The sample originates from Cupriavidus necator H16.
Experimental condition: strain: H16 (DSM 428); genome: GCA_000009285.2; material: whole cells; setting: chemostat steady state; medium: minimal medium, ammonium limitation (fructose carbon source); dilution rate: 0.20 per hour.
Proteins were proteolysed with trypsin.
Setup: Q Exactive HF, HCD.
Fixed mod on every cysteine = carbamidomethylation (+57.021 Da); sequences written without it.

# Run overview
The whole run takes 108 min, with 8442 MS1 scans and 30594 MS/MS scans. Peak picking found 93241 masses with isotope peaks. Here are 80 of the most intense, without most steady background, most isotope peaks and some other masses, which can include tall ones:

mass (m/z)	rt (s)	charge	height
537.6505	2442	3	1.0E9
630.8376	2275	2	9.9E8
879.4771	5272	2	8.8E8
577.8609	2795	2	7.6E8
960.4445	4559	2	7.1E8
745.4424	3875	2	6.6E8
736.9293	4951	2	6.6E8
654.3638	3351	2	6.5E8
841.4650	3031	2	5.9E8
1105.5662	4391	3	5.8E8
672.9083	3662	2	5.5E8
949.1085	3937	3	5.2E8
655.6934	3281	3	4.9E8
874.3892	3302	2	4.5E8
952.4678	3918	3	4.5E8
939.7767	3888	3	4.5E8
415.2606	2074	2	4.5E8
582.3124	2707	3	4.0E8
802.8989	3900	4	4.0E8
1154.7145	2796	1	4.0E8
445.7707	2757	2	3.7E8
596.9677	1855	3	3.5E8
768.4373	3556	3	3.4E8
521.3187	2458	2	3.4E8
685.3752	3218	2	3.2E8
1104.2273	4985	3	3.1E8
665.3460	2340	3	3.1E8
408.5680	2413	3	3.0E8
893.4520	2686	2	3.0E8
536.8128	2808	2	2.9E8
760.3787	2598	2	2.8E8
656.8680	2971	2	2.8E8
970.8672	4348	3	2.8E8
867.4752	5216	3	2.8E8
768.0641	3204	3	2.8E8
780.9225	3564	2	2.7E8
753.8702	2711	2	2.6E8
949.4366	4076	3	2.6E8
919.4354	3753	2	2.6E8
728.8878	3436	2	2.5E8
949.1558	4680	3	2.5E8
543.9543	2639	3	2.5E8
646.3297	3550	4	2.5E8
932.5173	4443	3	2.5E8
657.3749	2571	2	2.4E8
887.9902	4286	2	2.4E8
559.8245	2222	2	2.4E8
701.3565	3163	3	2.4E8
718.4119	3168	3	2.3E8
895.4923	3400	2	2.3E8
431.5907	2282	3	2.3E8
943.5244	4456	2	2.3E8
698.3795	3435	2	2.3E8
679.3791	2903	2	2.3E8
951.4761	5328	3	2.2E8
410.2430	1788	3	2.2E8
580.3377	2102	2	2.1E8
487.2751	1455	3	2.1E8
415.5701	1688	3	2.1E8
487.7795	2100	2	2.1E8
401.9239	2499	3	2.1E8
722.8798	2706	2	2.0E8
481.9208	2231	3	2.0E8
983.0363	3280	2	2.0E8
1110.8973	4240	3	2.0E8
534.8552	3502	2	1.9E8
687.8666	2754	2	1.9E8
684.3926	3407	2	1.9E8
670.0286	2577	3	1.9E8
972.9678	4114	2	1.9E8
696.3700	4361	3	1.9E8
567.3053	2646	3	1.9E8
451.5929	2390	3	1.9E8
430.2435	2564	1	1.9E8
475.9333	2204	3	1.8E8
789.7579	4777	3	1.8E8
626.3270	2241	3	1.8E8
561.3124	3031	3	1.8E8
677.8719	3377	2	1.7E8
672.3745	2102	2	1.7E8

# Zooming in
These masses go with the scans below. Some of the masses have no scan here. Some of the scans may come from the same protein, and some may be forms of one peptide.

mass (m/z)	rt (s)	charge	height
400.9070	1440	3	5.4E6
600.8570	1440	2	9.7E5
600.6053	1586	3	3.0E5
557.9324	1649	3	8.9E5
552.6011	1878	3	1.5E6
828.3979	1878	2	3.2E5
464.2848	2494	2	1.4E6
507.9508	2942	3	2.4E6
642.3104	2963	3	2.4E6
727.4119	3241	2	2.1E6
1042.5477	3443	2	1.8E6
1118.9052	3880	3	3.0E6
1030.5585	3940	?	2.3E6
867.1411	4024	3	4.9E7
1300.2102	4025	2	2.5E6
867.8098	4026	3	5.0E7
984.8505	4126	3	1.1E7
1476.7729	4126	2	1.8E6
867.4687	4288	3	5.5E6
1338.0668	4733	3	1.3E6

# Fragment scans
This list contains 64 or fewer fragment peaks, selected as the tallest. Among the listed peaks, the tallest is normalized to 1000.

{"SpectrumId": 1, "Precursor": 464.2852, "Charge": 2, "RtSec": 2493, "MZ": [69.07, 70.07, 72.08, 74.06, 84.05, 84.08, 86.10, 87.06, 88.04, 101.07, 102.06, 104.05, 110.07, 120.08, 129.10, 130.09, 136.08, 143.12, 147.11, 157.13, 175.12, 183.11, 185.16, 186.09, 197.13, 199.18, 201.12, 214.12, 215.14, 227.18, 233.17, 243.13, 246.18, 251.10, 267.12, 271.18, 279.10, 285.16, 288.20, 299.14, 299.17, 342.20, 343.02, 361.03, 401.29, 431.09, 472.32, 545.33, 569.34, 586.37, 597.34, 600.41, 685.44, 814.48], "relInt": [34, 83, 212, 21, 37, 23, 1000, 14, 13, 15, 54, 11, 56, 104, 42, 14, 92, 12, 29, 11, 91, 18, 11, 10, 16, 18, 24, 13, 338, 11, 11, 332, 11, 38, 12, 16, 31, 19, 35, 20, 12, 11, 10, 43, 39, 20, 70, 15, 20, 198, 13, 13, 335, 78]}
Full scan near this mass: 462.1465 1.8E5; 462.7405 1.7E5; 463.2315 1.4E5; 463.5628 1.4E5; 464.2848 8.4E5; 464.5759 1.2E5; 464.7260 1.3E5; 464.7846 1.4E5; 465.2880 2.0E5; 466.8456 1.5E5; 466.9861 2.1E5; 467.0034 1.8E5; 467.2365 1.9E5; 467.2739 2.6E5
Peptide matches:
#1 IEVNALLR 0.99
Protein: Hypothetical secreted protein containing a LysM domain (H16_B2196, Q0JZ46)
Marked peaks: 175.12 (y1), 288.20 (y2), 401.29 (y3), 472.32 (y4), 586.37 (y5), 685.44 (y6), 814.48 (y7), 243.13 (b2), 342.20 (b3), 271.18 (y2-17), 569.34 (y5-17), 215.14 (a2), 186.09 (int NA), 199.18 (int LL-28), 214.12 (int VN), 227.18 (int LL), 285.16 (int VNA), 299.17 (int NAL), 72.08 (V immonium), 84.05 (E-18 immonium), 86.10 (L/I immonium), 87.06 (N immonium), 102.06 (E immonium)

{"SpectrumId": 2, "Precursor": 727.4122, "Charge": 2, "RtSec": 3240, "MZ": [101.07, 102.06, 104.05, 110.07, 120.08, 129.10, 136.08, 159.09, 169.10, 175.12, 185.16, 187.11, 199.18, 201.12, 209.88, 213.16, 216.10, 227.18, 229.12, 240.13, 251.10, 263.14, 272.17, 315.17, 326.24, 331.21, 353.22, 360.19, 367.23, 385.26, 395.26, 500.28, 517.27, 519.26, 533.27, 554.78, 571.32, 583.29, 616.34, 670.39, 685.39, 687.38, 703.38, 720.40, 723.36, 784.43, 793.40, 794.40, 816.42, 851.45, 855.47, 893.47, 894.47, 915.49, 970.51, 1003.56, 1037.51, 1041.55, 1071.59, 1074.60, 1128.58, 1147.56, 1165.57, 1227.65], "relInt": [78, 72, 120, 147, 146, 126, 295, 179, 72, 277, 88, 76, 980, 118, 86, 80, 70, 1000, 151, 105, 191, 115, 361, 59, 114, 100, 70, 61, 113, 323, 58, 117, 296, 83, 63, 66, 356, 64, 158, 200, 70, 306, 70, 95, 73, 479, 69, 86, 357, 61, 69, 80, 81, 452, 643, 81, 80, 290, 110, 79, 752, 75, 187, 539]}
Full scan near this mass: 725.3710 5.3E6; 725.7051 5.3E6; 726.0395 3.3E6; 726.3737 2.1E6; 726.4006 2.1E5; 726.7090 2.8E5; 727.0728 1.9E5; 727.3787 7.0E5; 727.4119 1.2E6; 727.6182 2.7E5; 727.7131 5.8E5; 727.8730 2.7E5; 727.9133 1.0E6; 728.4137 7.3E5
Peptide matches:
#1 LIVSAWNVADIPR 0.99
Protein: Thymidylate synthase (thyA, Q0K889)
Marked peaks: 175.12 (y1), 272.17 (y2), 385.26 (y3), 500.28 (y4), 571.32 (y5), 970.51 (y8), 1041.55 (y9), 1128.58 (y10), 1227.65 (y11), 227.18 (b2), 326.24 (b3), 670.39 (b6), 784.43 (b7), 395.26 (b4-18), 199.18 (a2), 169.10 (int VS-18), 185.16 (int IV-28), 187.11 (int VS), 201.12 (int DI-28), 213.16 (int IV), 229.12 (int DI), 159.09 (W immonium)

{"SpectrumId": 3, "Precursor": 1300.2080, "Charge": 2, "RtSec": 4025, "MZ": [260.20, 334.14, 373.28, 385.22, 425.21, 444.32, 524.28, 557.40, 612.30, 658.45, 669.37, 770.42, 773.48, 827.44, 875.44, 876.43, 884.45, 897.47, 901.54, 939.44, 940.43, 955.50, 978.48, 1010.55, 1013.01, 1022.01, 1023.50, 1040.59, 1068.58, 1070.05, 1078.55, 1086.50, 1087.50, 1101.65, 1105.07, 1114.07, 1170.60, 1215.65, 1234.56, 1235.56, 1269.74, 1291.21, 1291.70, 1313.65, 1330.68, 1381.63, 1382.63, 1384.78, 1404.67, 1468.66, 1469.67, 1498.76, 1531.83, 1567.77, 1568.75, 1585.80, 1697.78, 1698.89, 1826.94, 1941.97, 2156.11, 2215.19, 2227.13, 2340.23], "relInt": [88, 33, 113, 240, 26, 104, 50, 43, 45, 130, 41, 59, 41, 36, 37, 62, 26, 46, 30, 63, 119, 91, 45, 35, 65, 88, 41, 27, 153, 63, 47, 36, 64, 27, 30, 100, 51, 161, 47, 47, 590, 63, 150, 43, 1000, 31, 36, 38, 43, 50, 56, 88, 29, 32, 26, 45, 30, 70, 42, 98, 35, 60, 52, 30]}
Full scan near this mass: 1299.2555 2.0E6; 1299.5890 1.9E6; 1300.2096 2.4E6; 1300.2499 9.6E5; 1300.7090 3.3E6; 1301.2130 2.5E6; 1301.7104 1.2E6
Peptide matches:
#1 RIDGNLTGGAIFDPASLQDTLALLK 0.99
Protein: Malonyl CoA-acyl carrier protein transacylase (fabD, Q0K8M0)
Marked peaks: 260.20 (y2), 373.28 (y3), 444.32 (y4), 557.40 (y5), 658.45 (y6), 773.48 (y7), 901.54 (y8), 1101.65 (y10), 1269.74 (y12), 1531.83 (y14), 2215.19 (y22), 385.22 (b3), 669.37 (b6), 770.42 (b7), 827.44 (b8), 884.45 (b9), 955.50 (b10), 1068.58 (b11), 1215.65 (b12), 1330.68 (b13), 1498.76 (b15), 1585.80 (b16), 1698.89 (b17), 1826.94 (b18), 1941.97 (b19), 1022.01 (b20^2), 2156.11 (b21), 1078.55 (b21^2), 2227.13 (b22), 1114.07 (b22^2), 2340.23 (b23), 425.21 (b4-17), 1313.65 (b13-17), 1013.01 (b20-18^2), 1070.05 (b21-17^2), 1105.07 (b22-18^2), 1291.21 (prec-18^2), 1291.70 (prec-17^2), 612.30 (int PASLQD)
Further peaks fit a co-eluting peptide: ADFADSIDANAVHGSDAAETAAVEVSFFFPGM(ox)NVYSR, 3+, precursor 1298.92. Ions: 334.14 (b3), 524.28 (y4), 939.44 (y8), 1086.50 (y9)

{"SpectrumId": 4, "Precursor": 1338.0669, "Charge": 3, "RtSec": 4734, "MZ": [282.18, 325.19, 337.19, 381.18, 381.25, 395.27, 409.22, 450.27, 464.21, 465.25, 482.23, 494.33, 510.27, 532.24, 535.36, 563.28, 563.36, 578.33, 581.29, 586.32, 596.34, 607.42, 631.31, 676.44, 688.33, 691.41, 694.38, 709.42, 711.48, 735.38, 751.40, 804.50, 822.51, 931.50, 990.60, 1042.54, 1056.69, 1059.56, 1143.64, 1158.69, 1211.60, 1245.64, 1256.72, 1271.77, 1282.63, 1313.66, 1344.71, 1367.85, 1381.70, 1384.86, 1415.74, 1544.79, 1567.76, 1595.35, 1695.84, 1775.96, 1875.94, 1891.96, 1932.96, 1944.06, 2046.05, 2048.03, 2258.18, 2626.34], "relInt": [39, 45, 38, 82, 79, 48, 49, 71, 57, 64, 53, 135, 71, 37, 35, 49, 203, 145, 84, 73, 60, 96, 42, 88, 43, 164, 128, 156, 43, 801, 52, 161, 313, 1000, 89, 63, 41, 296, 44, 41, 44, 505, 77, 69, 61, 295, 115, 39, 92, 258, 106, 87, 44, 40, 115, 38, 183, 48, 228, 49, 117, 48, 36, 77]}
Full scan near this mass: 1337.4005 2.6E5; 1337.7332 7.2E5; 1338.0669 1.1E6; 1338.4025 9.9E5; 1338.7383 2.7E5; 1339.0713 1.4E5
Peptide matches:
#1 LSQPVALLPAPALLPPADTVLGPSFEAVWQPVPGATAYR as its M+2 isotope 0.99
Protein: Hypothetical secreted protein containing a LysM domain (H16_B2196, Q0JZ46)
Marked peaks: 409.22 (y3), 510.27 (y4), 735.38 (y7), 931.50 (y9), 1059.56 (y10), 1245.64 (y11), 1344.71 (y12), 1415.74 (y13), 1544.79 (y14), 1875.94 (y17), 1932.96 (y18), 2046.05 (y19), 2626.34 (y25), 1313.66 (y25^2), 596.34 (b6), 709.42 (b7), 822.51 (b8), 990.60 (b10), 1158.69 (b12), 1271.77 (b13), 1384.86 (b14), 1042.54 (y10-17), 578.33 (b6-18), 691.41 (b7-18), 804.50 (b8-18), 282.18 (int LPA), 325.19 (int QPV), 337.19 (int PAPA), 381.18 (int PPAD), 381.25 (int PVAL), 395.27 (int ALLP), 450.27 (int PAPAL), 482.23 (int PPADT), 494.33 (int PVALL), 532.24 (int PSFEA), 563.36 (int PAPALL), 581.29 (int PPADTV), 631.31 (int PSFEAV)

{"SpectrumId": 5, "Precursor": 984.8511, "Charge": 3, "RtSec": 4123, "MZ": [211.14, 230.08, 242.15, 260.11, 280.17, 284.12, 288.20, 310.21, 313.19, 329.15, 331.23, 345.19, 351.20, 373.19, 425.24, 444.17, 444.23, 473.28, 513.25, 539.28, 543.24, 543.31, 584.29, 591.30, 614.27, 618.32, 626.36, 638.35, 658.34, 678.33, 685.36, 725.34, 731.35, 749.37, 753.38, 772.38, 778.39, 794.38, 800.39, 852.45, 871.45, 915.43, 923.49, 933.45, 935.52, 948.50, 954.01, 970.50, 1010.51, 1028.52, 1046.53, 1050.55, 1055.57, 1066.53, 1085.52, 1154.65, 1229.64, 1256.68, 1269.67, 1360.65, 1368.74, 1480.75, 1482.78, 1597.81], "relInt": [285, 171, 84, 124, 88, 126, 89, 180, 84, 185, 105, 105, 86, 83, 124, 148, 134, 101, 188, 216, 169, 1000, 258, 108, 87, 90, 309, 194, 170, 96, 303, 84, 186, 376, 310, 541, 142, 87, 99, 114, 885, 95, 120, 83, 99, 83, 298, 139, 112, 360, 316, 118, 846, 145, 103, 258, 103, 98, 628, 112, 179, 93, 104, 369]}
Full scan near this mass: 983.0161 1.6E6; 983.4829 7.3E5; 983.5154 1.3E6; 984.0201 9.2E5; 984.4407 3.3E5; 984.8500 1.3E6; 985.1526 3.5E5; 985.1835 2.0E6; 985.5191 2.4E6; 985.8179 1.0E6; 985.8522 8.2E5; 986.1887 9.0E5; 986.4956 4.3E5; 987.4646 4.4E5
Peptide matches:
#1 MAGLAFSAPSIPLVN(deam)NVDVAIVNDPDAIK 0.85
#2 MAGLAFSAPSIPLVNN(deam)VDVAIVNDPDAIK 0.15
Too few site-determining ions to place the modification firmly.
Protein: Malonyl CoA-acyl carrier protein transacylase (fabD, Q0K8M0)
Marked peaks for the first candidate: 331.23 (y3), 543.31 (y5), 658.34 (y6), 772.38 (y7), 871.45 (y8), 1055.57 (y10), 1154.65 (y11), 1269.67 (y12), 1368.74 (y13), 1482.78 (y14), 1597.81 (y15), 954.01 (y18^2), 260.11 (b3), 373.19 (b4), 444.23 (b5), 591.30 (b6), 678.33 (b7), 749.37 (b8), 933.45 (b10), 1046.53 (b11), 1256.68 (b13), 731.35 (b8-18), 915.43 (b10-18), 1028.52 (b11-18), 345.19 (a4), 211.14 (int IP), 230.08 (int N(deam)N), 242.15 (int AGL), 284.12 (int PDA), 310.21 (int PLV), 313.19 (int AGLA), 329.15 (int VN(deam)N), 425.24 (int PLVN(deam)), 444.17 (int N(deam)NVD), 539.28 (int PLVN(deam)N), 638.35 (int PLVN(deam)NV)

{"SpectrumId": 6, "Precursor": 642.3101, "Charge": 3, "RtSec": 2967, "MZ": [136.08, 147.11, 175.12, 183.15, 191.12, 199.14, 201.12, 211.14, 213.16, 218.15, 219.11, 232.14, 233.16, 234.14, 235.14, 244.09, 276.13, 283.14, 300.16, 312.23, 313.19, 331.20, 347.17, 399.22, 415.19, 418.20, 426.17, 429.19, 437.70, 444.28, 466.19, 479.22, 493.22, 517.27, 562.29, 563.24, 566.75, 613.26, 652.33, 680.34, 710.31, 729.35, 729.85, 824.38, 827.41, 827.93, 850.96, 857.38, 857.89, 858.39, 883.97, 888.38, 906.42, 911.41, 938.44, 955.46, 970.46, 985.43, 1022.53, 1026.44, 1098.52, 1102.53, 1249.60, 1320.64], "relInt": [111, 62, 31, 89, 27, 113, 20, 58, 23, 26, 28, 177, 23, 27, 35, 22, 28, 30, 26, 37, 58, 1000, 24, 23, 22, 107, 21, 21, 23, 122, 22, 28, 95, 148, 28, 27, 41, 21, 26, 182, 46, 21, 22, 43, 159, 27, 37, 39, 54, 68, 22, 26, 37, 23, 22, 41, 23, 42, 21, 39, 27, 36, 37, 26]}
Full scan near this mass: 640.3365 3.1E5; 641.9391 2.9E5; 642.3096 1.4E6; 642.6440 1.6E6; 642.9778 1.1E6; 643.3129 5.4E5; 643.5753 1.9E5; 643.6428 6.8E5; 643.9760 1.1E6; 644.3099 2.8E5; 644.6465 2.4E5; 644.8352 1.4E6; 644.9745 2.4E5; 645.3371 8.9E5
Peptide matches:
#1 LPPCHAFFQFYVADGR 0.99
Protein: Thymidylate synthase (thyA, Q0K889)
Marked peaks: 175.12 (y1), 232.14 (y2), 347.17 (y3), 418.20 (y4), 517.27 (y5), 680.34 (y6), 827.41 (y7), 955.46 (y8), 1102.53 (y9), 1249.60 (y10), 1320.64 (y11), 729.35 (y12^2), 857.89 (y14^2), 906.42 (y15^2), 211.14 (b2), 970.46 (b8), 1098.52 (b9), 938.44 (y8-17), 183.15 (a2), 244.09 (int ADG), 466.19 (int PCHA), 563.24 (int PPCHA), 613.26 (int PCHAF), 710.31 (int PPCHAF), 136.08 (Y immonium), 729.85 (y12^2 isotope), 858.39 (y14^2 isotope)

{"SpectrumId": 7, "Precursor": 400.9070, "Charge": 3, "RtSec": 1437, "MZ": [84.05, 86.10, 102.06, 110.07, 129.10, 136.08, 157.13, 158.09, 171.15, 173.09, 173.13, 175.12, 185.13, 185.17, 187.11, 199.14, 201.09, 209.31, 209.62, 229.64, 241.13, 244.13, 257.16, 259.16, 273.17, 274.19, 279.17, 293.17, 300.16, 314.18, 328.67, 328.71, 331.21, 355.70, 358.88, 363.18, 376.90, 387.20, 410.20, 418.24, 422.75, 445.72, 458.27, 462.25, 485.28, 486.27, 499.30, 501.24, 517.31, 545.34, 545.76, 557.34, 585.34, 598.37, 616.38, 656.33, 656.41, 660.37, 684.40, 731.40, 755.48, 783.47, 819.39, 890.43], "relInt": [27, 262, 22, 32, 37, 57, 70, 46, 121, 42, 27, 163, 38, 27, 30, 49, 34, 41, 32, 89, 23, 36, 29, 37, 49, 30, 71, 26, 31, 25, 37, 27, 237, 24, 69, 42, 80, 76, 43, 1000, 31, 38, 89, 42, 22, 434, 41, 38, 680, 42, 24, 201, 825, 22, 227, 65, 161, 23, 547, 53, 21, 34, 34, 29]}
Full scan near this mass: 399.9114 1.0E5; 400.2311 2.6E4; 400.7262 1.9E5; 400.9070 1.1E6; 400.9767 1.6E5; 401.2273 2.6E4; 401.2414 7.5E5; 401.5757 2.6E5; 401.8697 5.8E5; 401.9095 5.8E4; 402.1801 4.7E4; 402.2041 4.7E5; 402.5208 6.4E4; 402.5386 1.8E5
Peptide matches:
#1 TREVVVVSGVR 0.99
Protein: Beta-ketothiolase BktB (bktB, Q0KBP1)
Marked peaks: 175.12 (y1), 274.19 (y2), 331.21 (y3), 418.24 (y4), 209.62 (y4^2), 517.31 (y5), 259.16 (y5^2), 616.38 (y6), 387.20 (b3), 486.27 (b4), 585.34 (b5), 293.17 (b5^2), 684.40 (b6), 783.47 (b7), 158.09 (y1-17), 257.16 (y2-17), 314.18 (y3-17), 499.30 (y5-18), 598.37 (y6-18), 241.13 (b2-17), 458.27 (a4), 557.34 (a5), 656.41 (a6), 755.48 (a7), 171.15 (int VV-28), 187.11 (int VS), 199.14 (int VV), 244.13 (int VSG), 84.05 (E-18 immonium), 102.06 (E immonium)
Further peaks fit a co-eluting peptide: LAEAYGHVGMR, 3+, precursor 401.87. Ions: 185.13 (b2), 363.18 (y3), 462.25 (y4), 656.33 (y6), 819.39 (y7), 890.43 (y8)

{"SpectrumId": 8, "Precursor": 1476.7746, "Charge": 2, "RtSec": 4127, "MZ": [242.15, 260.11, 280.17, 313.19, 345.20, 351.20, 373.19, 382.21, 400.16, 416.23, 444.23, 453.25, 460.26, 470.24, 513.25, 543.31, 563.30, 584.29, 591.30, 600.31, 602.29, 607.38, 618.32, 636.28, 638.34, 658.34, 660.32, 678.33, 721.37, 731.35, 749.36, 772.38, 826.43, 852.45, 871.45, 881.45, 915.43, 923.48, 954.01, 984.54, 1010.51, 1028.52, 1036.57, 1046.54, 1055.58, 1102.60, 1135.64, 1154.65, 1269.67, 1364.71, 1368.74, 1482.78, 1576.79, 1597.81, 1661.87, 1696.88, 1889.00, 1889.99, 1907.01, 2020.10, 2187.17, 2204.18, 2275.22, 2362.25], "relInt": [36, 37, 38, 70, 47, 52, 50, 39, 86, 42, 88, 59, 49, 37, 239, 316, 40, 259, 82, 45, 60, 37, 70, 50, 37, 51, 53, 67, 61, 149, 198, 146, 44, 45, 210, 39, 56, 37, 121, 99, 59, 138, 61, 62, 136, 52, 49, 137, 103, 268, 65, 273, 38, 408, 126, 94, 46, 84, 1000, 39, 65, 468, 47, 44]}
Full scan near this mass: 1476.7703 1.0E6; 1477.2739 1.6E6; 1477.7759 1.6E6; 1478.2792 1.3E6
Same neutral mass as scan 5, at another charge and at about the same time. Recurring here: scan 5's y8, y10, y11, y12, y13, y14, y15 and y18^2.
Peptide matches:
#1 MAGLAFSAPSIPLVN(deam)NVDVAIVNDPDAIK 0.95
Protein: Malonyl CoA-acyl carrier protein transacylase (fabD, Q0K8M0)
Marked peaks: 543.31 (y5), 658.34 (y6), 772.38 (y7), 871.45 (y8), 984.54 (y9), 1055.58 (y10), 1154.65 (y11), 1269.67 (y12), 1368.74 (y13), 1482.78 (y14), 1597.81 (y15), 1696.88 (y16), 1907.01 (y18), 954.01 (y18^2), 2020.10 (y19), 2204.18 (y21), 1102.60 (y21^2), 2275.22 (y22), 2362.25 (y23), 260.11 (b3), 373.19 (b4), 444.23 (b5), 591.30 (b6), 678.33 (b7), 749.36 (b8), 1046.54 (b11), 1889.00 (y18-18), 1889.99 (y18-17), 2187.17 (y21-17), 660.32 (b7-18), 731.35 (b8-18), 915.43 (b10-18), 1028.52 (b11-18), 345.20 (a4), 416.23 (a5), 563.30 (a6), 721.37 (a8), 242.15 (int AGL), 313.19 (int AGLA), 607.38 (int PSIPLV)

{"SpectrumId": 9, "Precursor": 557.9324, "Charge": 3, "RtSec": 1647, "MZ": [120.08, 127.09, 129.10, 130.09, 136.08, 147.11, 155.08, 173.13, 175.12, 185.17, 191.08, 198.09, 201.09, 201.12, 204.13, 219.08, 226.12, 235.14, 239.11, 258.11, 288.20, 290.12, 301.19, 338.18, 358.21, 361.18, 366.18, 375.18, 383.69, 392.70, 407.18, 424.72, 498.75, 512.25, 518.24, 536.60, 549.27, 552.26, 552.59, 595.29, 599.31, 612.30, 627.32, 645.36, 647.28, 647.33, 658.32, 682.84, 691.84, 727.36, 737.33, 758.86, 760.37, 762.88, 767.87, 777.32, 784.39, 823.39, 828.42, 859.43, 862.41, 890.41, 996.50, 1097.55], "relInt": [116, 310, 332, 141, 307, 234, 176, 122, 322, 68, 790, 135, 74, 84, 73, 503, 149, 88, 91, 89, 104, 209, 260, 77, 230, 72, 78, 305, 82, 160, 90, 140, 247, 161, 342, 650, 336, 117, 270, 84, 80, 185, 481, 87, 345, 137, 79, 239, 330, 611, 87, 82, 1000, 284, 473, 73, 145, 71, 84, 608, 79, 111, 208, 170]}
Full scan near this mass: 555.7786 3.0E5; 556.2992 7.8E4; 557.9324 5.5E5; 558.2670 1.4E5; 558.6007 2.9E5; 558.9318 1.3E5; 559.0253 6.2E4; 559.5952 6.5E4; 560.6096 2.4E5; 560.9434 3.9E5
Peptide matches:
#1 M(ox)AAEGVTHVIECGPGK 0.99
Protein: Malonyl CoA-acyl carrier protein transacylase (fabD, Q0K8M0)
Marked peaks: 147.11 (y1), 204.13 (y2), 301.19 (y3), 358.21 (y4), 518.24 (y5), 647.28 (y6), 760.37 (y7), 859.43 (y8), 996.50 (y9), 498.75 (y9^2), 1097.55 (y10), 549.27 (y10^2), 627.32 (y12^2), 691.84 (y13^2), 727.36 (y14^2), 762.88 (y15^2), 219.08 (b2), 290.12 (b3), 407.18 (b8^2), 129.10 (y1-18), 130.09 (y1-17), 682.84 (y13-18^2), 155.08 (b2-64), 226.12 (b3-64), 612.30 (b7-64), 191.08 (a2), 536.60 (prec-64^3), 552.26 (prec-17^3), 173.13 (int VT-28), 201.09 (int AE), 201.12 (int VT), 239.11 (int TH), 258.11 (int AEG), 338.18 (int VTH)

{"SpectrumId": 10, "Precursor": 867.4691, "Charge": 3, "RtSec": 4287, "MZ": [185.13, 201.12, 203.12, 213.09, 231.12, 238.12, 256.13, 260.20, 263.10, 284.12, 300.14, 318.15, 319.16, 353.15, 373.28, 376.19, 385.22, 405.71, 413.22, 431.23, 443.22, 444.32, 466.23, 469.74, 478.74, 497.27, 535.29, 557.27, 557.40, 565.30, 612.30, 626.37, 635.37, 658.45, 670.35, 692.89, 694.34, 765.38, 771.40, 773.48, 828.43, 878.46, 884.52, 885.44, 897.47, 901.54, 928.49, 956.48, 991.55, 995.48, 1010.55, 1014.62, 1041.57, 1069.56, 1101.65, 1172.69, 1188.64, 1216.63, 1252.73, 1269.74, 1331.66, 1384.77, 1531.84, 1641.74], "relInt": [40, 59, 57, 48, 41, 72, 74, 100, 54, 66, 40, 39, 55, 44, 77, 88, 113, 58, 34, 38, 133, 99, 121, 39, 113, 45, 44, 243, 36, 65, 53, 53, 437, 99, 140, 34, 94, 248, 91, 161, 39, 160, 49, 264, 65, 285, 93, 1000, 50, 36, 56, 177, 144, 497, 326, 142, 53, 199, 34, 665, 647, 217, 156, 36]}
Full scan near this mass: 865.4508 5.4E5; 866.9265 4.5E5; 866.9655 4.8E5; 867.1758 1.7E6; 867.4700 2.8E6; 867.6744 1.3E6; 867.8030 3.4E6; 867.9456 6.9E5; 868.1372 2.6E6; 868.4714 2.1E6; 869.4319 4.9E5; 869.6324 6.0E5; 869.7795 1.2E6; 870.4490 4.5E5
Relative to scan 3, this peptide measures about 0.98 Da heavier. Shared peaks include that scan's y4, y5, y6, y7, y8, y10, y12 and y14. Moved by the same mass: scan 3's b6 to 670.35, b7 to 771.40, b8 to 828.43, b9 to 885.44, b10 to 956.48.
Peptide matches:
#1 RIDGN(deam)LTGGAIFDPASLQDTLALLK 0.98
Protein: Malonyl CoA-acyl carrier protein transacylase (fabD, Q0K8M0)
Marked peaks: 260.20 (y2), 373.28 (y3), 444.32 (y4), 557.40 (y5), 658.45 (y6), 773.48 (y7), 901.54 (y8), 1014.62 (y9), 1101.65 (y10), 1172.69 (y11), 1269.74 (y12), 635.37 (y12^2), 1384.77 (y13), 692.89 (y13^2), 1531.84 (y14), 385.22 (b3), 557.27 (b5), 670.35 (b6), 771.40 (b7), 828.43 (b8), 885.44 (b9), 443.22 (b9^2), 956.48 (b10), 478.74 (b10^2), 1069.56 (b11), 535.29 (b11^2), 1216.63 (b12), 1331.66 (b13), 884.52 (y8-17), 626.37 (y12-18^2), 405.71 (b8-18^2), 469.74 (b10-18^2), 928.49 (a10), 1041.57 (a11), 1188.64 (a12), 185.13 (int AI), 201.12 (int SL), 213.09 (int DP), 238.12 (int PAS-18), 256.13 (int PAS), 263.10 (int FD), 284.12 (int DPA), 376.19 (int IFD), 497.27 (int PASLQ), 612.30 (int PASLQD)

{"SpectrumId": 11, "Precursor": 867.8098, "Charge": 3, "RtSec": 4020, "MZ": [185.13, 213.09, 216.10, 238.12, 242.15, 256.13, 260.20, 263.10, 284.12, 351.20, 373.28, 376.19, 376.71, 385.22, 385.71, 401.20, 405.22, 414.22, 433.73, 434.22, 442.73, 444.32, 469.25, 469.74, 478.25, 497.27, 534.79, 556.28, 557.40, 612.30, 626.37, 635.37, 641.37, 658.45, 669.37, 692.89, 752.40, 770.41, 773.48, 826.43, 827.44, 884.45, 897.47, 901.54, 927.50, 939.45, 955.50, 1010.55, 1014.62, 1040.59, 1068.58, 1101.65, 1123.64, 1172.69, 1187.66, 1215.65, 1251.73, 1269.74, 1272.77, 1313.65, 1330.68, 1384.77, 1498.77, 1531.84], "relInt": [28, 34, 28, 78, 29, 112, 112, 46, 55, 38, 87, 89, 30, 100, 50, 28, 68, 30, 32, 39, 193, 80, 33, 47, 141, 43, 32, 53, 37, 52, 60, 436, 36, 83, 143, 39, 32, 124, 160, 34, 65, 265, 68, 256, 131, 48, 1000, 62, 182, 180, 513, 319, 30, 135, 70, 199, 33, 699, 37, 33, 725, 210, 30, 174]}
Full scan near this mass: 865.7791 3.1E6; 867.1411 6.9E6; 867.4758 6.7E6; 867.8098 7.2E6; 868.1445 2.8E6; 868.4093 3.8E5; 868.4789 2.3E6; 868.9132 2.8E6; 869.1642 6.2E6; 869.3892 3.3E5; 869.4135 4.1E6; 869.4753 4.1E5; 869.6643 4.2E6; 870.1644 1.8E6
Peptide matches:
#1 RIDGNLTGGAIFDPASLQDTLALLK as its M+2 isotope 0.99
Protein: Malonyl CoA-acyl carrier protein transacylase (fabD, Q0K8M0)
Marked peaks: 260.20 (y2), 373.28 (y3), 444.32 (y4), 557.40 (y5), 658.45 (y6), 773.48 (y7), 901.54 (y8), 1014.62 (y9), 1101.65 (y10), 1172.69 (y11), 1269.74 (y12), 635.37 (y12^2), 1384.77 (y13), 692.89 (y13^2), 1531.84 (y14), 385.22 (b3), 556.28 (b5), 669.37 (b6), 770.41 (b7), 385.71 (b7^2), 827.44 (b8), 414.22 (b8^2), 884.45 (b9), 442.73 (b9^2), 955.50 (b10), 478.25 (b10^2), 1068.58 (b11), 534.79 (b11^2), 1215.65 (b12), 1330.68 (b13), 1498.77 (b15), 1251.73 (y12-18), 626.37 (y12-18^2), 752.40 (b7-18), 376.71 (b7-18^2), 405.22 (b8-18^2), 433.73 (b9-18^2), 434.22 (b9-17^2), 469.25 (b10-18^2), 469.74 (b10-17^2), 1313.65 (b13-17), 641.37 (a6), 927.50 (a10), 1040.59 (a11), 1187.66 (a12), 185.13 (int AI), 213.09 (int DP), 216.10 (int TGG), 238.12 (int PAS-18), 242.15 (int LQ), 256.13 (int PAS), 263.10 (int FD), 284.12 (int DPA), 376.19 (int IFD), 401.20 (int DTLA), 497.27 (int PASLQ), 612.30 (int PASLQD)

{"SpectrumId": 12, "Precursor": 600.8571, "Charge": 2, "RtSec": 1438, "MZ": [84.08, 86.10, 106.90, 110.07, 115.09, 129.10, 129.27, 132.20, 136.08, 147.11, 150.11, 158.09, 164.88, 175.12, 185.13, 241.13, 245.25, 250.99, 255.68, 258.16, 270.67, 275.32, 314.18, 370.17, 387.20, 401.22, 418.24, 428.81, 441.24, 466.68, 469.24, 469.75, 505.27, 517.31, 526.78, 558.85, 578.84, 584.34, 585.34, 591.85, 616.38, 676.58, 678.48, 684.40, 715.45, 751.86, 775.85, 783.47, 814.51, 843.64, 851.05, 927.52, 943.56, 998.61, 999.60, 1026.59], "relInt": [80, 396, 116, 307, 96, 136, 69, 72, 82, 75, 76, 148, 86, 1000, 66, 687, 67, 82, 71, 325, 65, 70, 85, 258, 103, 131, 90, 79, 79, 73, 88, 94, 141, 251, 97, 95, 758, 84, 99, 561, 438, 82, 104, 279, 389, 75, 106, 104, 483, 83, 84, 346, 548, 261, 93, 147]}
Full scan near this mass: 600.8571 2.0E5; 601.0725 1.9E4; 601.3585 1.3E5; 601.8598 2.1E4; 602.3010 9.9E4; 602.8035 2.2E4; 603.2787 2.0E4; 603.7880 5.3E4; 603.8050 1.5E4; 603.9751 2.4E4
Same neutral mass as scan 7, at another charge and at about the same time. Recurring here: that scan's b3, b5, b6, b7, y1, y4, y5 and y6.
Peptide matches:
#1 TREVVVVSGVR 0.99
Protein: Beta-ketothiolase BktB (bktB, Q0KBP1)
Marked peaks: 175.12 (y1), 418.24 (y4), 517.31 (y5), 616.38 (y6), 715.45 (y7), 814.51 (y8), 943.56 (y9), 258.16 (b2), 387.20 (b3), 585.34 (b5), 684.40 (b6), 783.47 (b7), 927.52 (b9), 1026.59 (b10), 158.09 (y1-17), 314.18 (y3-17), 401.22 (y4-17), 241.13 (b2-17), 370.17 (b3-17), 469.24 (b4-17), 591.85 (prec-18^2)

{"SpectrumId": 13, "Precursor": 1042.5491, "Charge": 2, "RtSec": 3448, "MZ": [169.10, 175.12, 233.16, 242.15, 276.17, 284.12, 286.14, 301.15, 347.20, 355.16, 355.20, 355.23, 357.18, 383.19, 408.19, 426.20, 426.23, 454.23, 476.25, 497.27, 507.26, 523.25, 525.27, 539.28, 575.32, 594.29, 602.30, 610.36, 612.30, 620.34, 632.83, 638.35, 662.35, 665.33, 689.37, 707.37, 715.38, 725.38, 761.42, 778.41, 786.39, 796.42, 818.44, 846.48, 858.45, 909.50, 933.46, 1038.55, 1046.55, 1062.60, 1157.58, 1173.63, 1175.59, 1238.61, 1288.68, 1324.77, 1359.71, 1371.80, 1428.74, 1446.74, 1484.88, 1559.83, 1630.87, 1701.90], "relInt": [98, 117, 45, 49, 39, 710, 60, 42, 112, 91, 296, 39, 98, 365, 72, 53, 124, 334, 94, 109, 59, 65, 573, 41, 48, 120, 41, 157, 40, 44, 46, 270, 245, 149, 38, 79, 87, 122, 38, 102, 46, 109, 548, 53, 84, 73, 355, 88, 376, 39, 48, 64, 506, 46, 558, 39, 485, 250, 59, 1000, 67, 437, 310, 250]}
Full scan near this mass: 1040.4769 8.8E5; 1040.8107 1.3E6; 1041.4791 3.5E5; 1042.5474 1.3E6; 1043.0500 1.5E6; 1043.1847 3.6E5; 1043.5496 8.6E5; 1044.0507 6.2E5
Peptide matches: not identified

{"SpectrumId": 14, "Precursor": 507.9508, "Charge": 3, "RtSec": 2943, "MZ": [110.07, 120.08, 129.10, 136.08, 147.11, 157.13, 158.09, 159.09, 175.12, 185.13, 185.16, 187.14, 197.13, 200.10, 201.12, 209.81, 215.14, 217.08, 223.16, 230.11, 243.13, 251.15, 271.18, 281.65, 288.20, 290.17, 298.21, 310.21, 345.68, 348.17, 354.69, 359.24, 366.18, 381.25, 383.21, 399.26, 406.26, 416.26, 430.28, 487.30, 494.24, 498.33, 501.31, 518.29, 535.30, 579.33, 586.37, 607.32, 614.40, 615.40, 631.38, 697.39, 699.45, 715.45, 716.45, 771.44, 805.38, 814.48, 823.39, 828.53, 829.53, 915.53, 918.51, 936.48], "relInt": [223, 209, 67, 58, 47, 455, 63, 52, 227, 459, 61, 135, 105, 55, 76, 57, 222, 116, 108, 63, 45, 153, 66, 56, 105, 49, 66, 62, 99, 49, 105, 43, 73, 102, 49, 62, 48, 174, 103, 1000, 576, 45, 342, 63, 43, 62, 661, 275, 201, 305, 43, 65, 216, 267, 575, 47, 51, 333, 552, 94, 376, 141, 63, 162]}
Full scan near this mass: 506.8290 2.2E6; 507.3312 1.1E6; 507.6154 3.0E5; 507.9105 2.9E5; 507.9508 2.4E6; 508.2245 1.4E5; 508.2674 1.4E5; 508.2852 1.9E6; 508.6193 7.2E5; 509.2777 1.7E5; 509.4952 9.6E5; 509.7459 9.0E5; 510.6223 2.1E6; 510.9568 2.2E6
Peptide matches:
#1 HIDQITDLVAQIR 0.99
Protein: Thymidylate synthase (thyA, Q0K889)
Marked peaks: 175.12 (y1), 288.20 (y2), 416.26 (y3), 487.30 (y4), 586.37 (y5), 699.45 (y6), 814.48 (y7), 915.53 (y8), 251.15 (b2), 366.18 (b3), 494.24 (b4), 607.32 (b5), 354.69 (b6^2), 823.39 (b7), 936.48 (b8), 158.09 (y1-17), 271.18 (y2-17), 348.17 (b3-18), 345.68 (b6-18^2), 805.38 (b7-18), 223.16 (a2), 579.33 (a5), 187.14 (int IT-28), 197.13 (int IT-18), 200.10 (int AQ), 215.14 (int IT), 217.08 (int TD), 110.07 (H immonium)
Further peaks fit a co-eluting peptide: ALLTIAAAIR, 2+, precursor 506.83. Ions: 185.13 (b2), 298.21 (b3), 359.24 (y3), 399.26 (b4), 430.28 (y4), 501.31 (y5), 614.40 (y6), 715.45 (y7), 828.53 (y8)

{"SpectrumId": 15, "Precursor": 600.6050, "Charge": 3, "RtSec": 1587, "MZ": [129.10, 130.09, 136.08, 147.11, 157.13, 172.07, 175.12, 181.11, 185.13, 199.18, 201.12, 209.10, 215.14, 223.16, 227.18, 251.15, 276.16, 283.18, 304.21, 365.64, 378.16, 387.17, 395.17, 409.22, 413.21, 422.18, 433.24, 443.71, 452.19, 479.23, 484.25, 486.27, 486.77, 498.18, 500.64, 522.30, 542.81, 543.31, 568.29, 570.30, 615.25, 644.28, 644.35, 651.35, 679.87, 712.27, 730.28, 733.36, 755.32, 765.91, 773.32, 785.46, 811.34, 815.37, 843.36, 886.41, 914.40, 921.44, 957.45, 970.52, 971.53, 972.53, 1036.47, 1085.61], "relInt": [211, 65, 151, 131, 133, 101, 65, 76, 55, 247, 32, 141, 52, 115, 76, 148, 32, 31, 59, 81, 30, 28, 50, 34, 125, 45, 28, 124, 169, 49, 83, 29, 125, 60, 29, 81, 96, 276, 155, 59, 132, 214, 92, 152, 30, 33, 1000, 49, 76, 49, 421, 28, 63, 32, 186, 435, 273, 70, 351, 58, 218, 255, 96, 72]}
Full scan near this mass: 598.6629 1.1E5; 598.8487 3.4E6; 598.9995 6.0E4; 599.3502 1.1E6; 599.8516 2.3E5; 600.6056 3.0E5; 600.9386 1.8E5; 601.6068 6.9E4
Peptide matches:
#1 HADAGYDIAIECAHEK 0.99
Protein: Urocanate hydratase (hutU1, Q0K7C9)
Marked peaks: 147.11 (y1), 276.16 (y2), 413.21 (y3), 484.25 (y4), 644.28 (y5), 773.32 (y6), 387.17 (y6^2), 886.41 (y7), 443.71 (y7^2), 957.45 (y8), 479.23 (y8^2), 209.10 (b2), 395.17 (b4), 452.19 (b5), 615.25 (b6), 730.28 (b7), 365.64 (b7^2), 843.36 (b8), 422.18 (b8^2), 914.40 (b9), 129.10 (y1-18), 130.09 (y1-17), 755.32 (y6-18), 378.16 (y6-18^2), 712.27 (b7-18), 181.11 (a2), 815.37 (a8), 157.13 (int IA-28), 185.13 (int IA), 498.18 (int ECAH), 136.08 (Y immonium)

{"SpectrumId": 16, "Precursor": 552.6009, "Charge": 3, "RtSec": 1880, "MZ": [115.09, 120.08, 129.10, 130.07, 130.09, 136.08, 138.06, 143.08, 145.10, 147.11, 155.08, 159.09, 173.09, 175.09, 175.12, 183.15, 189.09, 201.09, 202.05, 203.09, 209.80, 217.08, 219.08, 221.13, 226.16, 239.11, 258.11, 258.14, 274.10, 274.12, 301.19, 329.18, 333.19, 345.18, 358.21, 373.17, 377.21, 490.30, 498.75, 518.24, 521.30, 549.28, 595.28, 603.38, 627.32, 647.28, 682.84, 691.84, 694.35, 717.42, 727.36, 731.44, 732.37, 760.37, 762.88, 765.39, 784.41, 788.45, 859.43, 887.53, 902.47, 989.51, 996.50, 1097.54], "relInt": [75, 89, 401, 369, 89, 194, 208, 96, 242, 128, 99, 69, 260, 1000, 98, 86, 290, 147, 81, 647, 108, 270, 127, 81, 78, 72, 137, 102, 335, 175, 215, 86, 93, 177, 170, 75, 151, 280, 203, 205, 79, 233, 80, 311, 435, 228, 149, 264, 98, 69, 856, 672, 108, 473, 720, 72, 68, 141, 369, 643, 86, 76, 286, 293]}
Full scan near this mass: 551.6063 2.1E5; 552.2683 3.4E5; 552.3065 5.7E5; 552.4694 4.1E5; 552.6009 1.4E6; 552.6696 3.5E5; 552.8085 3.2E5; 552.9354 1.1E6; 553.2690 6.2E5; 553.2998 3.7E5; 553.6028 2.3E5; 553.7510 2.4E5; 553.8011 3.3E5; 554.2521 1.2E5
Compared with scan 9, the neutral mass is about 15.99 Da lighter. Shared peaks include scan 9's y9, y9^2, y10, y10^2, y12^2, y13^2, y14^2 and y15^2. Moved by the same mass: that scan's b2 to 203.09, b3 to 274.12.
Peptide matches:
#1 MAAEGVTHVIECGPGK 0.99
Protein: Malonyl CoA-acyl carrier protein transacylase (fabD, Q0K8M0)
Marked peaks: 147.11 (y1), 301.19 (y3), 358.21 (y4), 518.24 (y5), 647.28 (y6), 760.37 (y7), 859.43 (y8), 996.50 (y9), 498.75 (y9^2), 1097.54 (y10), 549.28 (y10^2), 627.32 (y12^2), 691.84 (y13^2), 727.36 (y14^2), 762.88 (y15^2), 203.09 (b2), 274.12 (b3), 129.10 (y1-18), 130.09 (y1-17), 682.84 (y13-18^2), 175.09 (a2), 115.09 (int AA-28), 143.08 (int AA), 155.08 (int GP), 173.09 (int AE-28), 201.09 (int AE), 239.11 (int TH), 258.11 (int AEG), 258.14 (int GVT)

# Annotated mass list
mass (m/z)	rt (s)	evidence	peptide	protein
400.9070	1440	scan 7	TREVVVVSGVR	bktB
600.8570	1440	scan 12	TREVVVVSGVR	bktB
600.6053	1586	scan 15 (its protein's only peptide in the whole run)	HADAGYDIAIECAHEK	hutU1 (rests on one peptide)
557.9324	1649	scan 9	M(ox)AAEGVTHVIECGPGK	fabD
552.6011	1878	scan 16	MAAEGVTHVIECGPGK	fabD
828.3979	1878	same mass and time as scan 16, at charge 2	MAAEGVTHVIECGPGK	fabD
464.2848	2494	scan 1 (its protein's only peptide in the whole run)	IEVNALLR	Hypothetical secreted protein containing a LysM domain (Q0JZ46) (rests on one peptide)
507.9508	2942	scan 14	HIDQITDLVAQIR	thyA
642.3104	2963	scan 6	LPPCHAFFQFYVADGR	thyA
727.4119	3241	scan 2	LIVSAWNVADIPR	thyA
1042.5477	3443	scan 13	unknown	-
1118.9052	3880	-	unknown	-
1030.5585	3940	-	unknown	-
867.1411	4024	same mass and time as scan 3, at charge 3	RIDGNLTGGAIFDPASLQDTLALLK	fabD
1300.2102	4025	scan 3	RIDGNLTGGAIFDPASLQDTLALLK	fabD
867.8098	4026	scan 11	RIDGNLTGGAIFDPASLQDTLALLK as its M+2 isotope	fabD
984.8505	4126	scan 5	MAGLAFSAPSIPLVN(deam)NVDVAIVNDPDAIK (site uncertain)	fabD
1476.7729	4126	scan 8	MAGLAFSAPSIPLVN(deam)NVDVAIVNDPDAIK	fabD
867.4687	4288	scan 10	RIDGN(deam)LTGGAIFDPASLQDTLALLK	fabD
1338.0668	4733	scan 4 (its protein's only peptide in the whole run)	LSQPVALLPAPALLPPADTVLGPSFEAVWQPVPGATAYR as its M+2 isotope	Hypothetical secreted protein containing a LysM domain (Q0JZ46) (rests on one peptide)

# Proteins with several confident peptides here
- Scans 1 and 4: 2 peptides of Hypothetical secreted protein containing a LysM domain (H16_B2196, Q0JZ46). These scans cover residues 256-294 and 534-541 of its 563 residues.
- Scans 2, 6 and 14: 3 peptides of Thymidylate synthase (thyA, Q0K889). These scans cover residues 108-120, 128-140 and 143-158 of its 264 residues.
- Scans 3, 5, 8, 9, 10, 11 and 16: 3 peptides of Malonyl CoA-acyl carrier protein transacylase (fabD, Q0K8M0). These scans cover residues 214-242, 262-277 and 285-309 of its 309 residues.